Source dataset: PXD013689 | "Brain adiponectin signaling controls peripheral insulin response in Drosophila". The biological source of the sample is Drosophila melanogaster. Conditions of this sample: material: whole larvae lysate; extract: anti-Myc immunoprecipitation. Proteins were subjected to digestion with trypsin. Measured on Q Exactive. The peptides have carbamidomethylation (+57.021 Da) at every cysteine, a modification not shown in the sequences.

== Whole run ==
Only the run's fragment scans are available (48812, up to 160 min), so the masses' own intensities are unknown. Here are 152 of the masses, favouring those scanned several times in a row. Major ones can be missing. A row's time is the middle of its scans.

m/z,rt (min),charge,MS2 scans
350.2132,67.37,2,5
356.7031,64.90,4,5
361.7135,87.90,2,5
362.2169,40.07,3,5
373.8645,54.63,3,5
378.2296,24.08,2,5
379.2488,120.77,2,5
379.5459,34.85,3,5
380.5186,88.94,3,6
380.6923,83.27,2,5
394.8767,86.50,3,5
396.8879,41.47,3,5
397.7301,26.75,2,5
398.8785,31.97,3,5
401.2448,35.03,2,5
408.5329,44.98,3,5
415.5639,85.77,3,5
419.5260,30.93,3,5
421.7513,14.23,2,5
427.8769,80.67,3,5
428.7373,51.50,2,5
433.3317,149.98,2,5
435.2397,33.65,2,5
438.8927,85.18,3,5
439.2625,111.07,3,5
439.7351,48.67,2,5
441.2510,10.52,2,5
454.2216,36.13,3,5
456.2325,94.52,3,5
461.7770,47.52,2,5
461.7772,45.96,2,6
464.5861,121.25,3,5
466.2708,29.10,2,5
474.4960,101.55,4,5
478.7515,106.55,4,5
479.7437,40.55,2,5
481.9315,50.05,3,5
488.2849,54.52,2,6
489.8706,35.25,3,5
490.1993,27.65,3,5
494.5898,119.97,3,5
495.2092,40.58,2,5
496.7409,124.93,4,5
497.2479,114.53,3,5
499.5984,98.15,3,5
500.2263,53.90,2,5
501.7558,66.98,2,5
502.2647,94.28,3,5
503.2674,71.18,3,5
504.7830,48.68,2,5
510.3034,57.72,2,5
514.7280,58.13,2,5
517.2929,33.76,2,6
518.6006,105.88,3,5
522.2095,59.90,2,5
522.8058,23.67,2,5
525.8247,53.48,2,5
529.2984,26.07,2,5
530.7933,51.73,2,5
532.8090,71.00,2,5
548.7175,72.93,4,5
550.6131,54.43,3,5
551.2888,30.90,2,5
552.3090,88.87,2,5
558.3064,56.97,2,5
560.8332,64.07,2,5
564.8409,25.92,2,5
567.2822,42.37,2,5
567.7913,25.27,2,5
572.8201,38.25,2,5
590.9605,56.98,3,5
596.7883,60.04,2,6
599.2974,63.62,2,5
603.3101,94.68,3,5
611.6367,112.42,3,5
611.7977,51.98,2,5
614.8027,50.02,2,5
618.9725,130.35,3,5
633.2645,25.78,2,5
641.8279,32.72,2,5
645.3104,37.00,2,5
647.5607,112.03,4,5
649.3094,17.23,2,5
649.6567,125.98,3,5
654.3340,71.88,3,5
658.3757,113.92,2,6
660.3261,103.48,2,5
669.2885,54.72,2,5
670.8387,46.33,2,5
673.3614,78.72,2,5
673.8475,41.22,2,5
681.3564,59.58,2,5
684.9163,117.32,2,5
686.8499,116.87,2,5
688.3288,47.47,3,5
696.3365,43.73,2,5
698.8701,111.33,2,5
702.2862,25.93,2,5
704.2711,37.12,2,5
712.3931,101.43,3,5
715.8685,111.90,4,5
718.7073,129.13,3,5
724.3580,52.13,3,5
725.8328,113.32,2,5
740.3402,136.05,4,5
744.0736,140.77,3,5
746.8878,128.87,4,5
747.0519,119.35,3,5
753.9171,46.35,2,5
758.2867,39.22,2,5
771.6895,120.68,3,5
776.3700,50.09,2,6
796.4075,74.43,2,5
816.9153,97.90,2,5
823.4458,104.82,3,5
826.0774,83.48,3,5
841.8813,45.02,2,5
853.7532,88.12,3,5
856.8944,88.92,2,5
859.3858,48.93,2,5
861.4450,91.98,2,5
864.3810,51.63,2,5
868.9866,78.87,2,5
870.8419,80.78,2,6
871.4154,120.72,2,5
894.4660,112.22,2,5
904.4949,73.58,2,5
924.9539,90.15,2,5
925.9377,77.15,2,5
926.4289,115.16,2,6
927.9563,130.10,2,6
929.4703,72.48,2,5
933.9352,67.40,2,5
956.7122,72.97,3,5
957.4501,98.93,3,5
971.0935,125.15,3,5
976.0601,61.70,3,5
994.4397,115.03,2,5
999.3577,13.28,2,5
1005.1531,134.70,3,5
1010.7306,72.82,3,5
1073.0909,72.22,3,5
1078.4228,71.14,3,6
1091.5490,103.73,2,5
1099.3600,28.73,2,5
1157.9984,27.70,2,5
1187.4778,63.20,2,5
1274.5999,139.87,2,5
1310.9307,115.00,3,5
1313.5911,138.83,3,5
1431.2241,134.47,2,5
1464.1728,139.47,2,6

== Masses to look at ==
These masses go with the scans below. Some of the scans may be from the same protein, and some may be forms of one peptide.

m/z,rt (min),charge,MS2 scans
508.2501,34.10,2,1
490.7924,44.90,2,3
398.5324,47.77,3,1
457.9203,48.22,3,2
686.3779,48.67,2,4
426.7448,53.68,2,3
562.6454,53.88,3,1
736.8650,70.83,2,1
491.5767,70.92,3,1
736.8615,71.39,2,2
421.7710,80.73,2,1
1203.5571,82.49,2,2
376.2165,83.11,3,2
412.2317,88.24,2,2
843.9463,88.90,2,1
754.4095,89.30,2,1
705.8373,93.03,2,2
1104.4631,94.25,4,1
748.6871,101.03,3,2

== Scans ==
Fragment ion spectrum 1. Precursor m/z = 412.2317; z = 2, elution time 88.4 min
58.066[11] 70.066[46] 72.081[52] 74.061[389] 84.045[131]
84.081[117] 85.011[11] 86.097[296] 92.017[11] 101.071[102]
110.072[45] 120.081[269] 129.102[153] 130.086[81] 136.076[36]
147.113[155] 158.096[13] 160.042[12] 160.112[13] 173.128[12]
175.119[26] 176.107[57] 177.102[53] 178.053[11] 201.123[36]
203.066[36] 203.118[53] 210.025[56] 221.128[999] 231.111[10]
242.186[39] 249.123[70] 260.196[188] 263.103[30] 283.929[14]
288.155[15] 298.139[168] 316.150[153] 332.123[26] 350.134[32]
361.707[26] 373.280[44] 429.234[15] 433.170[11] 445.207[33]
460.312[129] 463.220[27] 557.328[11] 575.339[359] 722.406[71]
Suggested sequence: TFDSLLK
Assignment confidence: 99%
Competing matches: none found
Fragment assignments: a1 74.061, imm(K-NH3) 84.081, imm(L/I) 86.097, imm(F) 120.081, y1-H2O 129.102, y1-NH3 130.086, y1 147.113, internal-SL-CO 173.128, internal-SL 201.123, internal-DS 203.066, a2 221.128, b2-H2O 231.111, y2-H2O 242.186, b2 249.123, y2 260.196, internal-FD 263.103, internal-DSL-H2O 298.139, internal-DSL 316.150, internal-FDS-H2O 332.123, internal-FDS 350.134, y6²⁺ 361.707, y3 373.280, internal-DSLL 429.234, b4-H2O 433.170, y4 460.312, internal-FDSL 463.220, y5-H2O 557.328, y5 575.339, y6 722.406

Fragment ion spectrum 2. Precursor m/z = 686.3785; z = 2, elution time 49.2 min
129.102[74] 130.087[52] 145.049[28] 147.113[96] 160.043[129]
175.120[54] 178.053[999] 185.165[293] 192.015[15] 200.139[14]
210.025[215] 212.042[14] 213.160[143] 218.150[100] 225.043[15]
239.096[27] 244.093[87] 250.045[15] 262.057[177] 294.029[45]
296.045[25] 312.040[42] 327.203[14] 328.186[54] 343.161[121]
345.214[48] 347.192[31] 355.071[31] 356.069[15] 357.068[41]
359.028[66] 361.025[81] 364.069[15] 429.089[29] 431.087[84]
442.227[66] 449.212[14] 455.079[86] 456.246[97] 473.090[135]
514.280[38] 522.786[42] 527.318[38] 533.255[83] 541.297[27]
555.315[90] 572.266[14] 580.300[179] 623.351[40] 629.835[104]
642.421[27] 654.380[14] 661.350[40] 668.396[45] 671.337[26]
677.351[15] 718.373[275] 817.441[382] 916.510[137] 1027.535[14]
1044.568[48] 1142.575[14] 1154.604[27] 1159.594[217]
Suggested sequence: IVDQVVGKGEEAK
Assignment confidence: 99%
Competing matches: none found
Fragment assignments: y1-H2O 129.102, y1-NH3 130.087, y1 147.113, a2 185.165, y2-H2O 200.139, b2 213.160, y2 218.150, internal-DQ 244.093, internal-QVV 327.203, b3 328.186, internal-VDQ 343.161, y3 347.192, internal-VDQV 442.227, b4 456.246, y10-NH3²⁺ 514.280, y10²⁺ 522.786, a5 527.318, y5 533.255, b5 555.315, y11²⁺ 580.300, y12²⁺ 629.835, b6 654.380, y6 661.350, y7 718.373, y8 817.441, y9 916.510, y10-NH3 1027.535, y10 1044.568, y11-NH3 1142.575, b11 1154.604, y11 1159.594

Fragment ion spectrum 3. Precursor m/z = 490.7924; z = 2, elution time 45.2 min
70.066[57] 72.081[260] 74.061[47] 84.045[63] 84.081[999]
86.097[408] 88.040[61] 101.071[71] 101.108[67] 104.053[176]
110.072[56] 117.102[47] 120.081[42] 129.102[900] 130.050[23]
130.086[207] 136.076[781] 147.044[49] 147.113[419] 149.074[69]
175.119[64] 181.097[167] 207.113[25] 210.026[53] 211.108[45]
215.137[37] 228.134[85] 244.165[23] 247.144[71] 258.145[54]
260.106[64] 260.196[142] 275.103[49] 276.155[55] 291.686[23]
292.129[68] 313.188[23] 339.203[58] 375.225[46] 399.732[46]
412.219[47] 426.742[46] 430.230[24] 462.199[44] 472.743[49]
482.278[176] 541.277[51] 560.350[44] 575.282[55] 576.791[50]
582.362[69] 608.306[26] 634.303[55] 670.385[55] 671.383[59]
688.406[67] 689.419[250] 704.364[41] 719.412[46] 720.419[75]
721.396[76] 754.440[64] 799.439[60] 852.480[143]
Suggested sequence: KYSQTIIK
Assignment confidence: 99%
Competing matches: none found
Fragment assignments: imm(T) 74.061, imm(Q-NH3) 84.045, imm(K-NH3) 84.081, imm(L/I) 86.097, imm(Q) 101.071, a1 101.108, y1-H2O 129.102, y1-NH3 130.086, imm(Y) 136.076, y1 147.113, y2 260.196, y7²⁺ 426.742, internal-SQTI 430.230, prec-NH3²⁺ 482.278, b5 608.306, y6 689.419, b6-NH3 704.364, b6 721.396, y7 852.480

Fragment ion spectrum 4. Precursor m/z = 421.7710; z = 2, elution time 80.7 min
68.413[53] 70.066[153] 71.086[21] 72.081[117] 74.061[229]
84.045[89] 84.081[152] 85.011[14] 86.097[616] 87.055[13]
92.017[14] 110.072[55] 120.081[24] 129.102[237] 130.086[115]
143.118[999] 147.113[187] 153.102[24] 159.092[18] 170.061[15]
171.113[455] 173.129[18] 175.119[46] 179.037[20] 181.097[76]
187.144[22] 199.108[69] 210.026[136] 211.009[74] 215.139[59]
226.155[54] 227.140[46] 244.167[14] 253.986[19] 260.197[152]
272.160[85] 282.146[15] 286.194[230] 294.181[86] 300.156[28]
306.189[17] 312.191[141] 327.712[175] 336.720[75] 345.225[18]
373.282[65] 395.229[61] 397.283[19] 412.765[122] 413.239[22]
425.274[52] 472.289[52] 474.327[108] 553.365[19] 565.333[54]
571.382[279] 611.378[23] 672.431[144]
Suggested sequence: GLTPTILK
Assignment confidence: 99%
Competing matches: none found
Fragment assignments: imm(P) 70.066, imm(T) 74.061, imm(K-NH3) 84.081, imm(L/I) 86.097, y1-H2O 129.102, y1-NH3 130.086, a2 143.118, y1 147.113, b2-H2O 153.102, b2 171.113, internal-TP-H2O 181.097, internal-LT-CO 187.144, internal-TP 199.108, internal-LT 215.139, a3 244.167, y2 260.197, b3 272.160, internal-TPT-H2O 282.146, y5²⁺ 286.194, internal-LTP-H2O 294.181, internal-TPT 300.156, internal-LTP 312.191, y6-H2O²⁺ 327.712, y6²⁺ 336.720, y3 373.282, prec-H2O²⁺ 412.765, internal-LTPT 413.239, internal-PTIL 425.274, y4 474.327, y5-H2O 553.365, b6-H2O 565.333, y5 571.382, y6 672.431

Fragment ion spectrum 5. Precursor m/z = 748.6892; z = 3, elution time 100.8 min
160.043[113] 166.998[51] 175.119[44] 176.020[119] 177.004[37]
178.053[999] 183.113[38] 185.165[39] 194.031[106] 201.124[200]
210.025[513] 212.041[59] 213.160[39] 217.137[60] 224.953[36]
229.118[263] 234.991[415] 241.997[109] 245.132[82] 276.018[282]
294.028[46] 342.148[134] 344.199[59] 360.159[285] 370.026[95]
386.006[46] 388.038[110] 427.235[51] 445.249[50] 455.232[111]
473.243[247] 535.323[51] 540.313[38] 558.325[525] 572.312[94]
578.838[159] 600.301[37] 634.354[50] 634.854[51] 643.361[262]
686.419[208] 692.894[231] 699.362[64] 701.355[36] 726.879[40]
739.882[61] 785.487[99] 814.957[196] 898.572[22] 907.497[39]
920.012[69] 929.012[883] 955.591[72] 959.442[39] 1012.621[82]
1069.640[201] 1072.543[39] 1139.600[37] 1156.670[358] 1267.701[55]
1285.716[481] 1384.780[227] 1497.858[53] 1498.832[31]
Suggested sequence: no reliable match

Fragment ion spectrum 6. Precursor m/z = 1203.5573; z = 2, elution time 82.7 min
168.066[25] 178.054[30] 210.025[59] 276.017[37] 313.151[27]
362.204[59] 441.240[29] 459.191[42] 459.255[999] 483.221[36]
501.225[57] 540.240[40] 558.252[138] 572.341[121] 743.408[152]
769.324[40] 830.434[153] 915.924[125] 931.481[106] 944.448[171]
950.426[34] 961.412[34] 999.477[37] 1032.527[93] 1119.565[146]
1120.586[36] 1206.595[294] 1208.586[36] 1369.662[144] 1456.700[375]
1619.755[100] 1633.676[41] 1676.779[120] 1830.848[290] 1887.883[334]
Suggested sequence: TSTTGAGPGGYSYSSTTSGNLPGGTK
Assignment confidence: 99%
Competing matches: none found
Fragment assignments: internal-PGGT 313.151, y4 362.204, y5-H2O 441.240, y5 459.255, b6-H2O 501.225, b7-H2O 558.252, y6 572.341, y8 743.408, y9 830.434, y19²⁺ 915.924, y10 931.481, y20²⁺ 944.448, b11 950.426, y22-H2O²⁺ 999.477, y11 1032.527, y12 1119.565, y13 1206.595, y14 1369.662, y15 1456.700, y16 1619.755, y17 1676.779, y19 1830.848, y20 1887.883

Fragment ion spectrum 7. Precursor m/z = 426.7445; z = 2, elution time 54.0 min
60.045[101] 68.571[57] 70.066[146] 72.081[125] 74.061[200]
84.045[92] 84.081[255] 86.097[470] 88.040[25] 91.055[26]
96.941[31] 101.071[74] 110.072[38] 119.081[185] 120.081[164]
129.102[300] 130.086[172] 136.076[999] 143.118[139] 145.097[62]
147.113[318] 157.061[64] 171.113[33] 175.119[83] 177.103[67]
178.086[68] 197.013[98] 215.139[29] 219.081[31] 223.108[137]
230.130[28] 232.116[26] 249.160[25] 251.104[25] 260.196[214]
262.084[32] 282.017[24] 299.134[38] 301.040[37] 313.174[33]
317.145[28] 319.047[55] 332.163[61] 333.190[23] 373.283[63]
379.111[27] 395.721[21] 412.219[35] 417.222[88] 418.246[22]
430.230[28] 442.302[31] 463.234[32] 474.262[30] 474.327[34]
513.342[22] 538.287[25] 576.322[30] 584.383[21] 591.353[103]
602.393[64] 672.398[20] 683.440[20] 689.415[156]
Compared with scan 3, this peptide measures about 128.10 Da lighter. Recurring here: that scan's y1, y2 and y6.
Suggested sequence: YSQTIIK
Assignment confidence: 99%
Competing matches: none found
Fragment assignments: imm(S) 60.045, imm(T) 74.061, imm(Q-NH3) 84.045, imm(K-NH3) 84.081, imm(L/I) 86.097, imm(Q) 101.071, y1-H2O 129.102, y1-NH3 130.086, imm(Y) 136.076, y1 147.113, internal-TI 215.139, a2 223.108, b2 251.104, y2 260.196, internal-SQT-H2O 299.134, internal-SQT 317.145, y3 373.283, internal-SQTI 430.230, y4 474.327, y5-H2O 584.383, y5 602.393, y6-NH3 672.398, y6 689.415

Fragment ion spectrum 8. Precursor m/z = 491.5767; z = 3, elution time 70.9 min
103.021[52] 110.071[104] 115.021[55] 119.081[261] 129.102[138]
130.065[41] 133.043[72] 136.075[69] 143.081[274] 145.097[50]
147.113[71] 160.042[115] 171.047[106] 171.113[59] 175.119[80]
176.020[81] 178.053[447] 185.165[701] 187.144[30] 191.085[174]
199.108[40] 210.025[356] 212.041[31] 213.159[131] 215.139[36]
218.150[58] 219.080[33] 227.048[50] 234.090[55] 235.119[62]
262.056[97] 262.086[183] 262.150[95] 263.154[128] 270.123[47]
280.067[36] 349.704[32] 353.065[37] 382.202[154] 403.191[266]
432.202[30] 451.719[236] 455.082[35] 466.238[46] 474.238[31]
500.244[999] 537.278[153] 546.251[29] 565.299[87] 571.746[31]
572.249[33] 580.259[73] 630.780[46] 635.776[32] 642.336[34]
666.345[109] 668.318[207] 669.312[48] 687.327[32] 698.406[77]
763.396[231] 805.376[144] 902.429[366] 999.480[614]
Suggested sequence: VITCPPHMAYGAR
Assignment confidence: 99%
Competing matches: none found
Fragment assignments: imm(H) 110.071, imm(C(cam)) 133.043, imm(Y) 136.075, y1 175.119, a2 185.165, internal-IT-CO 187.144, b2 213.159, internal-IT 215.139, internal-TC-CO 234.090, internal-PH 235.119, internal-TC 262.086, y7²⁺ 403.191, y8²⁺ 451.719, y4 466.238, b4 474.238, y9²⁺ 500.244, y5 537.278, y10-NH3²⁺ 571.746, y10-NH3²⁺+i 572.249, y10²⁺ 580.259, y11²⁺ 630.780, y6 668.318, y12²⁺ 687.327, y7 805.376, y8 902.429, y9 999.480

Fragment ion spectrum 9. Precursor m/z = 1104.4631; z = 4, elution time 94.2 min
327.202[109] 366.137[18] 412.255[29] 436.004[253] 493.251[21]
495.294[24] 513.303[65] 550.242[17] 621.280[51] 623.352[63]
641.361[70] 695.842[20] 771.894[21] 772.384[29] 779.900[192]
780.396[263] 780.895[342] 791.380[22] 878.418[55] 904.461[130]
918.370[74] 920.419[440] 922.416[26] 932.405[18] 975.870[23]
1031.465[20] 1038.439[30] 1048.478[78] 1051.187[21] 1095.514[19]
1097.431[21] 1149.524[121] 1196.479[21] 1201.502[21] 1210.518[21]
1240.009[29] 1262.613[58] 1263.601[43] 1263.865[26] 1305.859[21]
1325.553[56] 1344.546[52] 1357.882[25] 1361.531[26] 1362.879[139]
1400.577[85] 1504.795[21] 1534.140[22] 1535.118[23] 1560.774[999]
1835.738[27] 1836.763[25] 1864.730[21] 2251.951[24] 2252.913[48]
Suggested sequence: unknown

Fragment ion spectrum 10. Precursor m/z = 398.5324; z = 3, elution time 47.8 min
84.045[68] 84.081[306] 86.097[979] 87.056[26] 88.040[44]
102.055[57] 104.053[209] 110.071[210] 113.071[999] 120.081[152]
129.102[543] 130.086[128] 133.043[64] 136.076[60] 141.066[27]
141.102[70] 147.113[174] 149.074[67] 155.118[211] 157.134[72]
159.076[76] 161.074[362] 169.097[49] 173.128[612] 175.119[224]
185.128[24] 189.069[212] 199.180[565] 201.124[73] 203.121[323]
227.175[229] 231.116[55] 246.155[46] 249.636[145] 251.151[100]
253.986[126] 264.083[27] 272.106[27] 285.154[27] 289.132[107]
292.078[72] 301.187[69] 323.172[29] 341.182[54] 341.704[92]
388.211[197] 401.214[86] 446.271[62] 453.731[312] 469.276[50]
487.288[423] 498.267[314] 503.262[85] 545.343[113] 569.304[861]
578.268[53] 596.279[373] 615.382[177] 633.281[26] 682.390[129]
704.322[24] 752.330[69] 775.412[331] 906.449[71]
Suggested sequence: GMVMCKPGSVK
Assignment confidence: 99%
Competing matches: none found
Fragment assignments: imm(K-NH3) 84.081, imm(M) 104.053, y1-H2O 129.102, y1-NH3 130.086, imm(C(cam)) 133.043, y1 147.113, a2 161.074, b2 189.069, internal-PGSV 341.182, y7²⁺ 388.211, y8²⁺ 453.731, y5-H2O 469.276, y5 487.288, y9²⁺ 503.262, y6 615.382, y7 775.412, y8 906.449
Looks chimeric with: IIAPPER (2+, m/z 398.24): y1 175.119, b2 227.175, y3 401.214, y4 498.267, y5 569.304, y6 682.390

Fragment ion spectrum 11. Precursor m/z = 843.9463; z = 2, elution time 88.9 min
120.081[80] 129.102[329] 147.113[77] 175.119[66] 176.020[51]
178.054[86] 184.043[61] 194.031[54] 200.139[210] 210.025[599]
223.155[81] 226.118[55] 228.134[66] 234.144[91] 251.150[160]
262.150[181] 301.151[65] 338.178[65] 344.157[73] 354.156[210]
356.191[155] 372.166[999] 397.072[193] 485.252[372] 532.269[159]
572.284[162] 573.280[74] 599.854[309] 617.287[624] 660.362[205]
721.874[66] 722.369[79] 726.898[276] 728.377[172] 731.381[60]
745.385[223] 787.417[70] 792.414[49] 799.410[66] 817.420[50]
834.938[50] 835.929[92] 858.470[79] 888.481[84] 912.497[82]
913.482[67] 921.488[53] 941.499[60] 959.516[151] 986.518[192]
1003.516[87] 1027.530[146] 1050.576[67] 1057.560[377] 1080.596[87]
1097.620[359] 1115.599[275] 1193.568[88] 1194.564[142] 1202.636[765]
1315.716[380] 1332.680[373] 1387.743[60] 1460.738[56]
Suggested sequence: SFHISGVALDKGQEAK
Assignment confidence: 99%
Competing matches: none found
Fragment assignments: imm(F) 120.081, y1-H2O 129.102, y1 147.113, y2-H2O 200.139, internal-HI-CO 223.155, internal-GVA 228.134, internal-HI 251.150, internal-DKG 301.151, b3-H2O 354.156, b3 372.166, b4 485.252, y5 532.269, b5 572.284, y6 660.362, y14²⁺ 726.898, b7 728.377, b8 799.410, prec-H2O²⁺ 834.938, y8 888.481, b9 912.497, y9-H2O 941.499, y9 959.516, b10 1027.530, y11 1115.599, y12 1202.636, y13 1315.716

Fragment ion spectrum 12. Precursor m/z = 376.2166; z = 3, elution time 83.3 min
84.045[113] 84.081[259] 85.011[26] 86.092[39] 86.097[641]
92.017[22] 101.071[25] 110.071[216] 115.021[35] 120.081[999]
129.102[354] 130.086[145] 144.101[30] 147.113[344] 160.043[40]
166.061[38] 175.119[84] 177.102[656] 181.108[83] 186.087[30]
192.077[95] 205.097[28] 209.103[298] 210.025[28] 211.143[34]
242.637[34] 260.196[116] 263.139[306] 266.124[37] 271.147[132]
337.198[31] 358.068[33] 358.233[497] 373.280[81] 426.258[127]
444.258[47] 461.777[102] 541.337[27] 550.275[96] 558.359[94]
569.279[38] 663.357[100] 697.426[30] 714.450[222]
Suggested sequence: GFAHGVGQIIK
Assignment confidence: 99%
Competing matches: none found
Fragment assignments: imm(Q-NH3) 84.045, imm(K-NH3) 84.081, imm(L/I) 86.097, imm(Q) 101.071, imm(H) 110.071, imm(F) 120.081, y1-H2O 129.102, y1-NH3 130.086, y1 147.113, a2 177.102, internal-AH-CO 181.108, internal-GQ 186.087, b2 205.097, internal-AH 209.103, y2 260.196, internal-AHG 266.124, y3 373.280, y8²⁺ 426.258, y9²⁺ 461.777, y5-NH3 541.337, y5 558.359, b6 569.279, y7-NH3 697.426, y7 714.450

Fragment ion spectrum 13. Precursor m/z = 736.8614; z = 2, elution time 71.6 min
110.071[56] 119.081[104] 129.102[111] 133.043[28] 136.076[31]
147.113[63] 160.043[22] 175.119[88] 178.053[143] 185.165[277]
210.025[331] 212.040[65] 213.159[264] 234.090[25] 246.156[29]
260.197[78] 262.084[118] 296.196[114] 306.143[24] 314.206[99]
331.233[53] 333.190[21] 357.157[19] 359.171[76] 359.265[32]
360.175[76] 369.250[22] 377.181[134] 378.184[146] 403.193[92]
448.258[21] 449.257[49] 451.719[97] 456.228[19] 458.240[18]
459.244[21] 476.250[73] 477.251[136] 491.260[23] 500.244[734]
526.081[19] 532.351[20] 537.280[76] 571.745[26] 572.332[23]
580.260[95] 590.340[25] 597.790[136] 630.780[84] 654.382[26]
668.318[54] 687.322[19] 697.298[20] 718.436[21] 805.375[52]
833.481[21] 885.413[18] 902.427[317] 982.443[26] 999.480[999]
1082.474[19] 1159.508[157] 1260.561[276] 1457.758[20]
The same neutral mass as scan 8, at another charge. Recurring here: scan 8's y7²⁺, y8, y8²⁺, y9, y9²⁺, y10²⁺, y11²⁺ and y12²⁺.
Suggested sequence: VITCPPHMAYGAR
Assignment confidence: 99%
Competing matches: none found
Fragment assignments: imm(H) 110.071, imm(C(cam)) 133.043, imm(Y) 136.076, y1 175.119, a2 185.165, b2 213.159, internal-TC-CO 234.090, y2 246.156, internal-TC 262.084, b3-H2O 296.196, b3 314.206, y7²⁺ 403.193, y8²⁺ 451.719, b4-H2O 456.228, y9²⁺ 500.244, y5 537.280, y10-NH3²⁺ 571.745, y10²⁺ 580.260, y11²⁺ 630.780, y6 668.318, y12²⁺ 687.322, y7 805.375, y8 902.427, y9 999.480, y10 1159.508, y11 1260.561

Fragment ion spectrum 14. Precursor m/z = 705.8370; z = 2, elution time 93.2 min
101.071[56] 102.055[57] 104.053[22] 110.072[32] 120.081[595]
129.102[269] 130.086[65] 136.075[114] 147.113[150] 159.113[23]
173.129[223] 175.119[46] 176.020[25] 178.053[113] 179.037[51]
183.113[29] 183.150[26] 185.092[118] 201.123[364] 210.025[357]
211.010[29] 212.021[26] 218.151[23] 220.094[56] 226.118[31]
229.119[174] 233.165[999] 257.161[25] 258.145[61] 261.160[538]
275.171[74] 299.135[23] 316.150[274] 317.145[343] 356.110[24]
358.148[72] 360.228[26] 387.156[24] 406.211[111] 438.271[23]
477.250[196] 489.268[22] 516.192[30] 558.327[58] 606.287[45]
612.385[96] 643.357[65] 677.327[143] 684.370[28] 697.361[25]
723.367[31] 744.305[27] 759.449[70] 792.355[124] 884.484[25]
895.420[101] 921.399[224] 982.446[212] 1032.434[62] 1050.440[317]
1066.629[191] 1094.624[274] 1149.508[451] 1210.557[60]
Suggested sequence: FIVEEDAEAMQK selected as M+1
Assignment confidence: 90%
Competing matches: none found
Fragment assignments: imm(Q) 101.071, imm(E) 102.055, imm(M) 104.053, imm(F) 120.081, y1-H2O 129.102, y1-NH3 130.086, y1 147.113, internal-VE 229.119, a2 233.165, y2-H2O 257.161, y2-NH3 258.145, b2 261.160, y2 275.171, b3 360.228, y3 406.211, y4 477.250, b4 489.268, y5 606.287, y6 677.327, y7 792.355, y8 921.399, y9-H2O 1032.434, y9 1050.440, y10 1149.508
Looks chimeric with: SLDISGDYDQVAK (2+, m/z 705.84): b2 201.123, y2 218.151, b3 316.150, y6 723.367, y8 895.420, y9 982.446, y11 1210.557

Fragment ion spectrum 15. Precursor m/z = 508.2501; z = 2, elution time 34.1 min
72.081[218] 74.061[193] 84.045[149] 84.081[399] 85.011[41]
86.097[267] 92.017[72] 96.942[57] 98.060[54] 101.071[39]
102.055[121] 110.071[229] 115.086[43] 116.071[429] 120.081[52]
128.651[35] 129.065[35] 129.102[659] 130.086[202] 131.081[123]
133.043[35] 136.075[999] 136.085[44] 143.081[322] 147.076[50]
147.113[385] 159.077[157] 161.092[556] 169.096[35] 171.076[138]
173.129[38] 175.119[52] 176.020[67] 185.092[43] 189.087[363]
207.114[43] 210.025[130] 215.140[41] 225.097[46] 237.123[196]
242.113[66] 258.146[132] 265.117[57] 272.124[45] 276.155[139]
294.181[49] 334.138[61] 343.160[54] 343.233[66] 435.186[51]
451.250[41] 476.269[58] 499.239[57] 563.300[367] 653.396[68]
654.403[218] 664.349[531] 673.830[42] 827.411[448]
Suggested sequence: STYTSTVEK
Assignment confidence: 99%
Competing matches: none found
Fragment assignments: imm(V) 72.081, imm(T) 74.061, imm(E-H2O) 84.045, imm(K-NH3) 84.081, imm(E) 102.055, y1-H2O 129.102, y1-NH3 130.086, imm(Y) 136.075, y1 147.113, a2 161.092, b2-H2O 171.076, b2 189.087, internal-TY-CO 237.123, y2-H2O 258.146, internal-TY 265.117, y2 276.155, b3-H2O 334.138, b4-H2O 435.186, y4 476.269, prec-H2O²⁺ 499.239, y5 563.300, y6 664.349, y7 827.411

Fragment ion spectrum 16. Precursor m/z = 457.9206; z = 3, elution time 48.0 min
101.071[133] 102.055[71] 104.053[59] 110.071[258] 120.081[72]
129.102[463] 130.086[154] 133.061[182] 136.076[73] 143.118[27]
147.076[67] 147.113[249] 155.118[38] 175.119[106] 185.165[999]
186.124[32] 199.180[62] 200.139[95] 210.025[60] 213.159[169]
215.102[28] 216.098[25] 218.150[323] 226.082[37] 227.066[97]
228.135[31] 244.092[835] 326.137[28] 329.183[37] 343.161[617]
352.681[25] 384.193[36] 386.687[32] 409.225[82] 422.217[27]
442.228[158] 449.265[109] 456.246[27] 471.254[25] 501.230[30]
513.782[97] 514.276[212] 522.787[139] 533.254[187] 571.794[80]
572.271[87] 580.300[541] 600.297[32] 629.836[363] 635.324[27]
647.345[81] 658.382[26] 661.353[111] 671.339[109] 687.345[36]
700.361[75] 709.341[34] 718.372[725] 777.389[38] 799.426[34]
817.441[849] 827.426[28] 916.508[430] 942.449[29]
Same neutral mass as scan 2, in a different charge state. Recurring here: scan 2's y5, y6, y7, y8, y9, y10²⁺, y11²⁺ and y12²⁺.
Suggested sequence: IVDQVVGKGEEAK
Assignment confidence: 99%
Competing matches: none found
Fragment assignments: imm(Q) 101.071, imm(E) 102.055, y1-H2O 129.102, y1-NH3 130.086, y1 147.113, a2 185.165, internal-GK 186.124, y2-H2O 200.139, b2 213.159, internal-VD 215.102, internal-DQ-CO 216.098, y2 218.150, internal-QV 228.135, internal-DQ 244.092, y3-H2O 329.183, internal-VDQ 343.161, y8²⁺ 409.225, internal-VDQV 442.228, b4 456.246, y10-H2O²⁺ 513.782, y10-NH3²⁺ 514.276, y10²⁺ 522.787, y5 533.254, y11²⁺ 580.300, y12²⁺ 629.836, y6 661.353, y7-H2O 700.361, y7 718.372, y8-H2O 799.426, y8 817.441, y9 916.508

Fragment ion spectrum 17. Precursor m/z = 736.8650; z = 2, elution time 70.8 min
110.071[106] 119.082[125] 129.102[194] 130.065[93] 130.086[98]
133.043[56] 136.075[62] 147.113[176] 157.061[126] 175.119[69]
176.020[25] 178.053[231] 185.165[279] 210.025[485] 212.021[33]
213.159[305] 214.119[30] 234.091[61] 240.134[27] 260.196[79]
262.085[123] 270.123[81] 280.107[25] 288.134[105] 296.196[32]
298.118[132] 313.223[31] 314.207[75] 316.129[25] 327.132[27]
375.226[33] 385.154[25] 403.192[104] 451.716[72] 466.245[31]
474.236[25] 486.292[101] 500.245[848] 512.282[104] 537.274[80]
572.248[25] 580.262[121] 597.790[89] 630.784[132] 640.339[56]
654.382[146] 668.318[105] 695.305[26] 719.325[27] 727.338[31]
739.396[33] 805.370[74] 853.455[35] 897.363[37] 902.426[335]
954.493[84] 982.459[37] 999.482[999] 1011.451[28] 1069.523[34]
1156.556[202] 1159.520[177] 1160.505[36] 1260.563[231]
The same neutral mass as scan 8, at another charge and at about the same time. Shared peaks include scan 8's y7, y7²⁺, y8, y8²⁺, y9, y9²⁺, y10²⁺ and y11²⁺.
Suggested sequence: VITCPPHMAYGAR
Assignment confidence: 90%
Competing matches: none found
Fragment assignments: imm(H) 110.071, imm(C(cam)) 133.043, imm(Y) 136.075, y1 175.119, a2 185.165, b2 213.159, internal-TC-CO 234.091, internal-TC 262.085, b3-H2O 296.196, b3 314.207, y7²⁺ 403.192, y8²⁺ 451.716, y4 466.245, b4 474.236, y9²⁺ 500.245, y5 537.274, y10²⁺ 580.262, y11²⁺ 630.784, y6 668.318, y7 805.370, y8 902.426, y9-NH3 982.459, y9 999.482, y10 1159.520, y11 1260.563
Looks chimeric with: EWSDTNVQHDIK (2+, m/z 736.34): y1 147.113, y2 260.196, b2 316.129, y3 375.226, y4 512.282, y5 640.339, y7 853.455, y8 954.493, y9 1069.523, y10 1156.556

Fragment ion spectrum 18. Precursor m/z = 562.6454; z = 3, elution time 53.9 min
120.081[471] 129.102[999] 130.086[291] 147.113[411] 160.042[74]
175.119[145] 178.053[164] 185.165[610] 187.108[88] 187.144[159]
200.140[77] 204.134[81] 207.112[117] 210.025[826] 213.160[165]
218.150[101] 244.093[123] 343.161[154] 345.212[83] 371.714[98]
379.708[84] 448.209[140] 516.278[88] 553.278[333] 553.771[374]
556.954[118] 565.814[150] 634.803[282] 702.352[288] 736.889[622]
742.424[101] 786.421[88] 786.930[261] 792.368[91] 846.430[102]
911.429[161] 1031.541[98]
Suggested sequence: IVDQVVGKGEEAKQGK selected as M+1
Assignment confidence: 90%
Competing matches: none found
Fragment assignments: y1-H2O 129.102, y1-NH3 130.086, y1 147.113, a2 185.165, y2-NH3 187.108, y2 204.134, b2 213.160, internal-VDQ 343.161, y10²⁺ 516.278, y11²⁺ 565.814, y14²⁺ 736.889, y15²⁺ 786.421, y15²⁺+i 786.930, y8 846.430, y10 1031.541

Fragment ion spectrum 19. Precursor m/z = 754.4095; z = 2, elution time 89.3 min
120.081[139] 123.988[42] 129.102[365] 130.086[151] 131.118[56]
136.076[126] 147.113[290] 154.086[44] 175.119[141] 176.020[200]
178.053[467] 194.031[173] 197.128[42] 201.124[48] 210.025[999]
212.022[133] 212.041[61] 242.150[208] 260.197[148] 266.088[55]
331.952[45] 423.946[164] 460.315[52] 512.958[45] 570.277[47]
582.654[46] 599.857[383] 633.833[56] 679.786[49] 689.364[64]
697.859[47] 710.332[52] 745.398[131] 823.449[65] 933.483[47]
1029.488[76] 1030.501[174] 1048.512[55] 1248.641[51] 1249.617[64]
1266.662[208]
Compared with scan 1, the neutral mass is about 684.36 Da heavier. Shared peaks include scan 1's y1, y2 and y4. Shifted by that mass: that scan's b2 to 933.483 (b8 here).
Suggested sequence: LQSNNKTFDSLLK
Assignment confidence: 99%
Competing matches: none found
Fragment assignments: imm(F) 120.081, y1-H2O 129.102, y1-NH3 130.086, y1 147.113, b2 242.150, y2 260.197, y4 460.315, y11²⁺ 633.833, y12-NH3²⁺ 689.364, y12²⁺ 697.859, prec-H2O²⁺ 745.398, y7 823.449, b8 933.483, b9-H2O 1030.501, b9 1048.512, b11 1248.641, y11-NH3 1249.617, y11 1266.662

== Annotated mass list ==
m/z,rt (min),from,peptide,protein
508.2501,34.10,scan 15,STYTSTVEK,fau
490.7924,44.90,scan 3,KYSQTIIK,Fkbp39
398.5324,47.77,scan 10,GMVMCKPGSVK,EfTuM
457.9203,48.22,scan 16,IVDQVVGKGEEAK,Fkbp39
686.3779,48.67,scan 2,IVDQVVGKGEEAK,Fkbp39
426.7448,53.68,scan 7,YSQTIIK,Fkbp39
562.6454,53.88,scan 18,IVDQVVGKGEEAKQGK selected as M+1,Fkbp39
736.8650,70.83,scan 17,VITCPPHMAYGAR,Fkbp39
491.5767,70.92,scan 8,VITCPPHMAYGAR,Fkbp39
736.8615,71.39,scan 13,VITCPPHMAYGAR,Fkbp39
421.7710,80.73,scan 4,GLTPTILK,sea
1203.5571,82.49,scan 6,TSTTGAGPGGYSYSSTTSGNLPGGTK,fau
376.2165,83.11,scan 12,GFAHGVGQIIK,sea
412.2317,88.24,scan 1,TFDSLLK,Fkbp39
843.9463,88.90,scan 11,SFHISGVALDKGQEAK,Fkbp39
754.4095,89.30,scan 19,LQSNNKTFDSLLK,Fkbp39
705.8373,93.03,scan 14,FIVEEDAEAMQK selected as M+1,TpnC73F
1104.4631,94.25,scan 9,unknown,-
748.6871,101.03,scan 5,unknown,-

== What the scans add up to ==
- Scans 1, 2, 3, 7, 8, 11, 13, 16, 17, 18 and 19: 8 peptides of 39 kDa FK506-binding nuclear protein (Fkbp39, P54397). These scans cover residues 14-37, 255-270, 280-292 and 323-335 of its 357 residues.
- Scans 4 and 12: 2 peptides of Citrate transport protein (sea, Q7KSQ0). These scans cover residues 171-181 and 191-198 of its 317 residues.
- Scans 6 and 15: 2 peptides of Protein anoxia up-regulated (fau, C0HK95). These scans cover residues 73-81 and 98-123 of its 131 residues.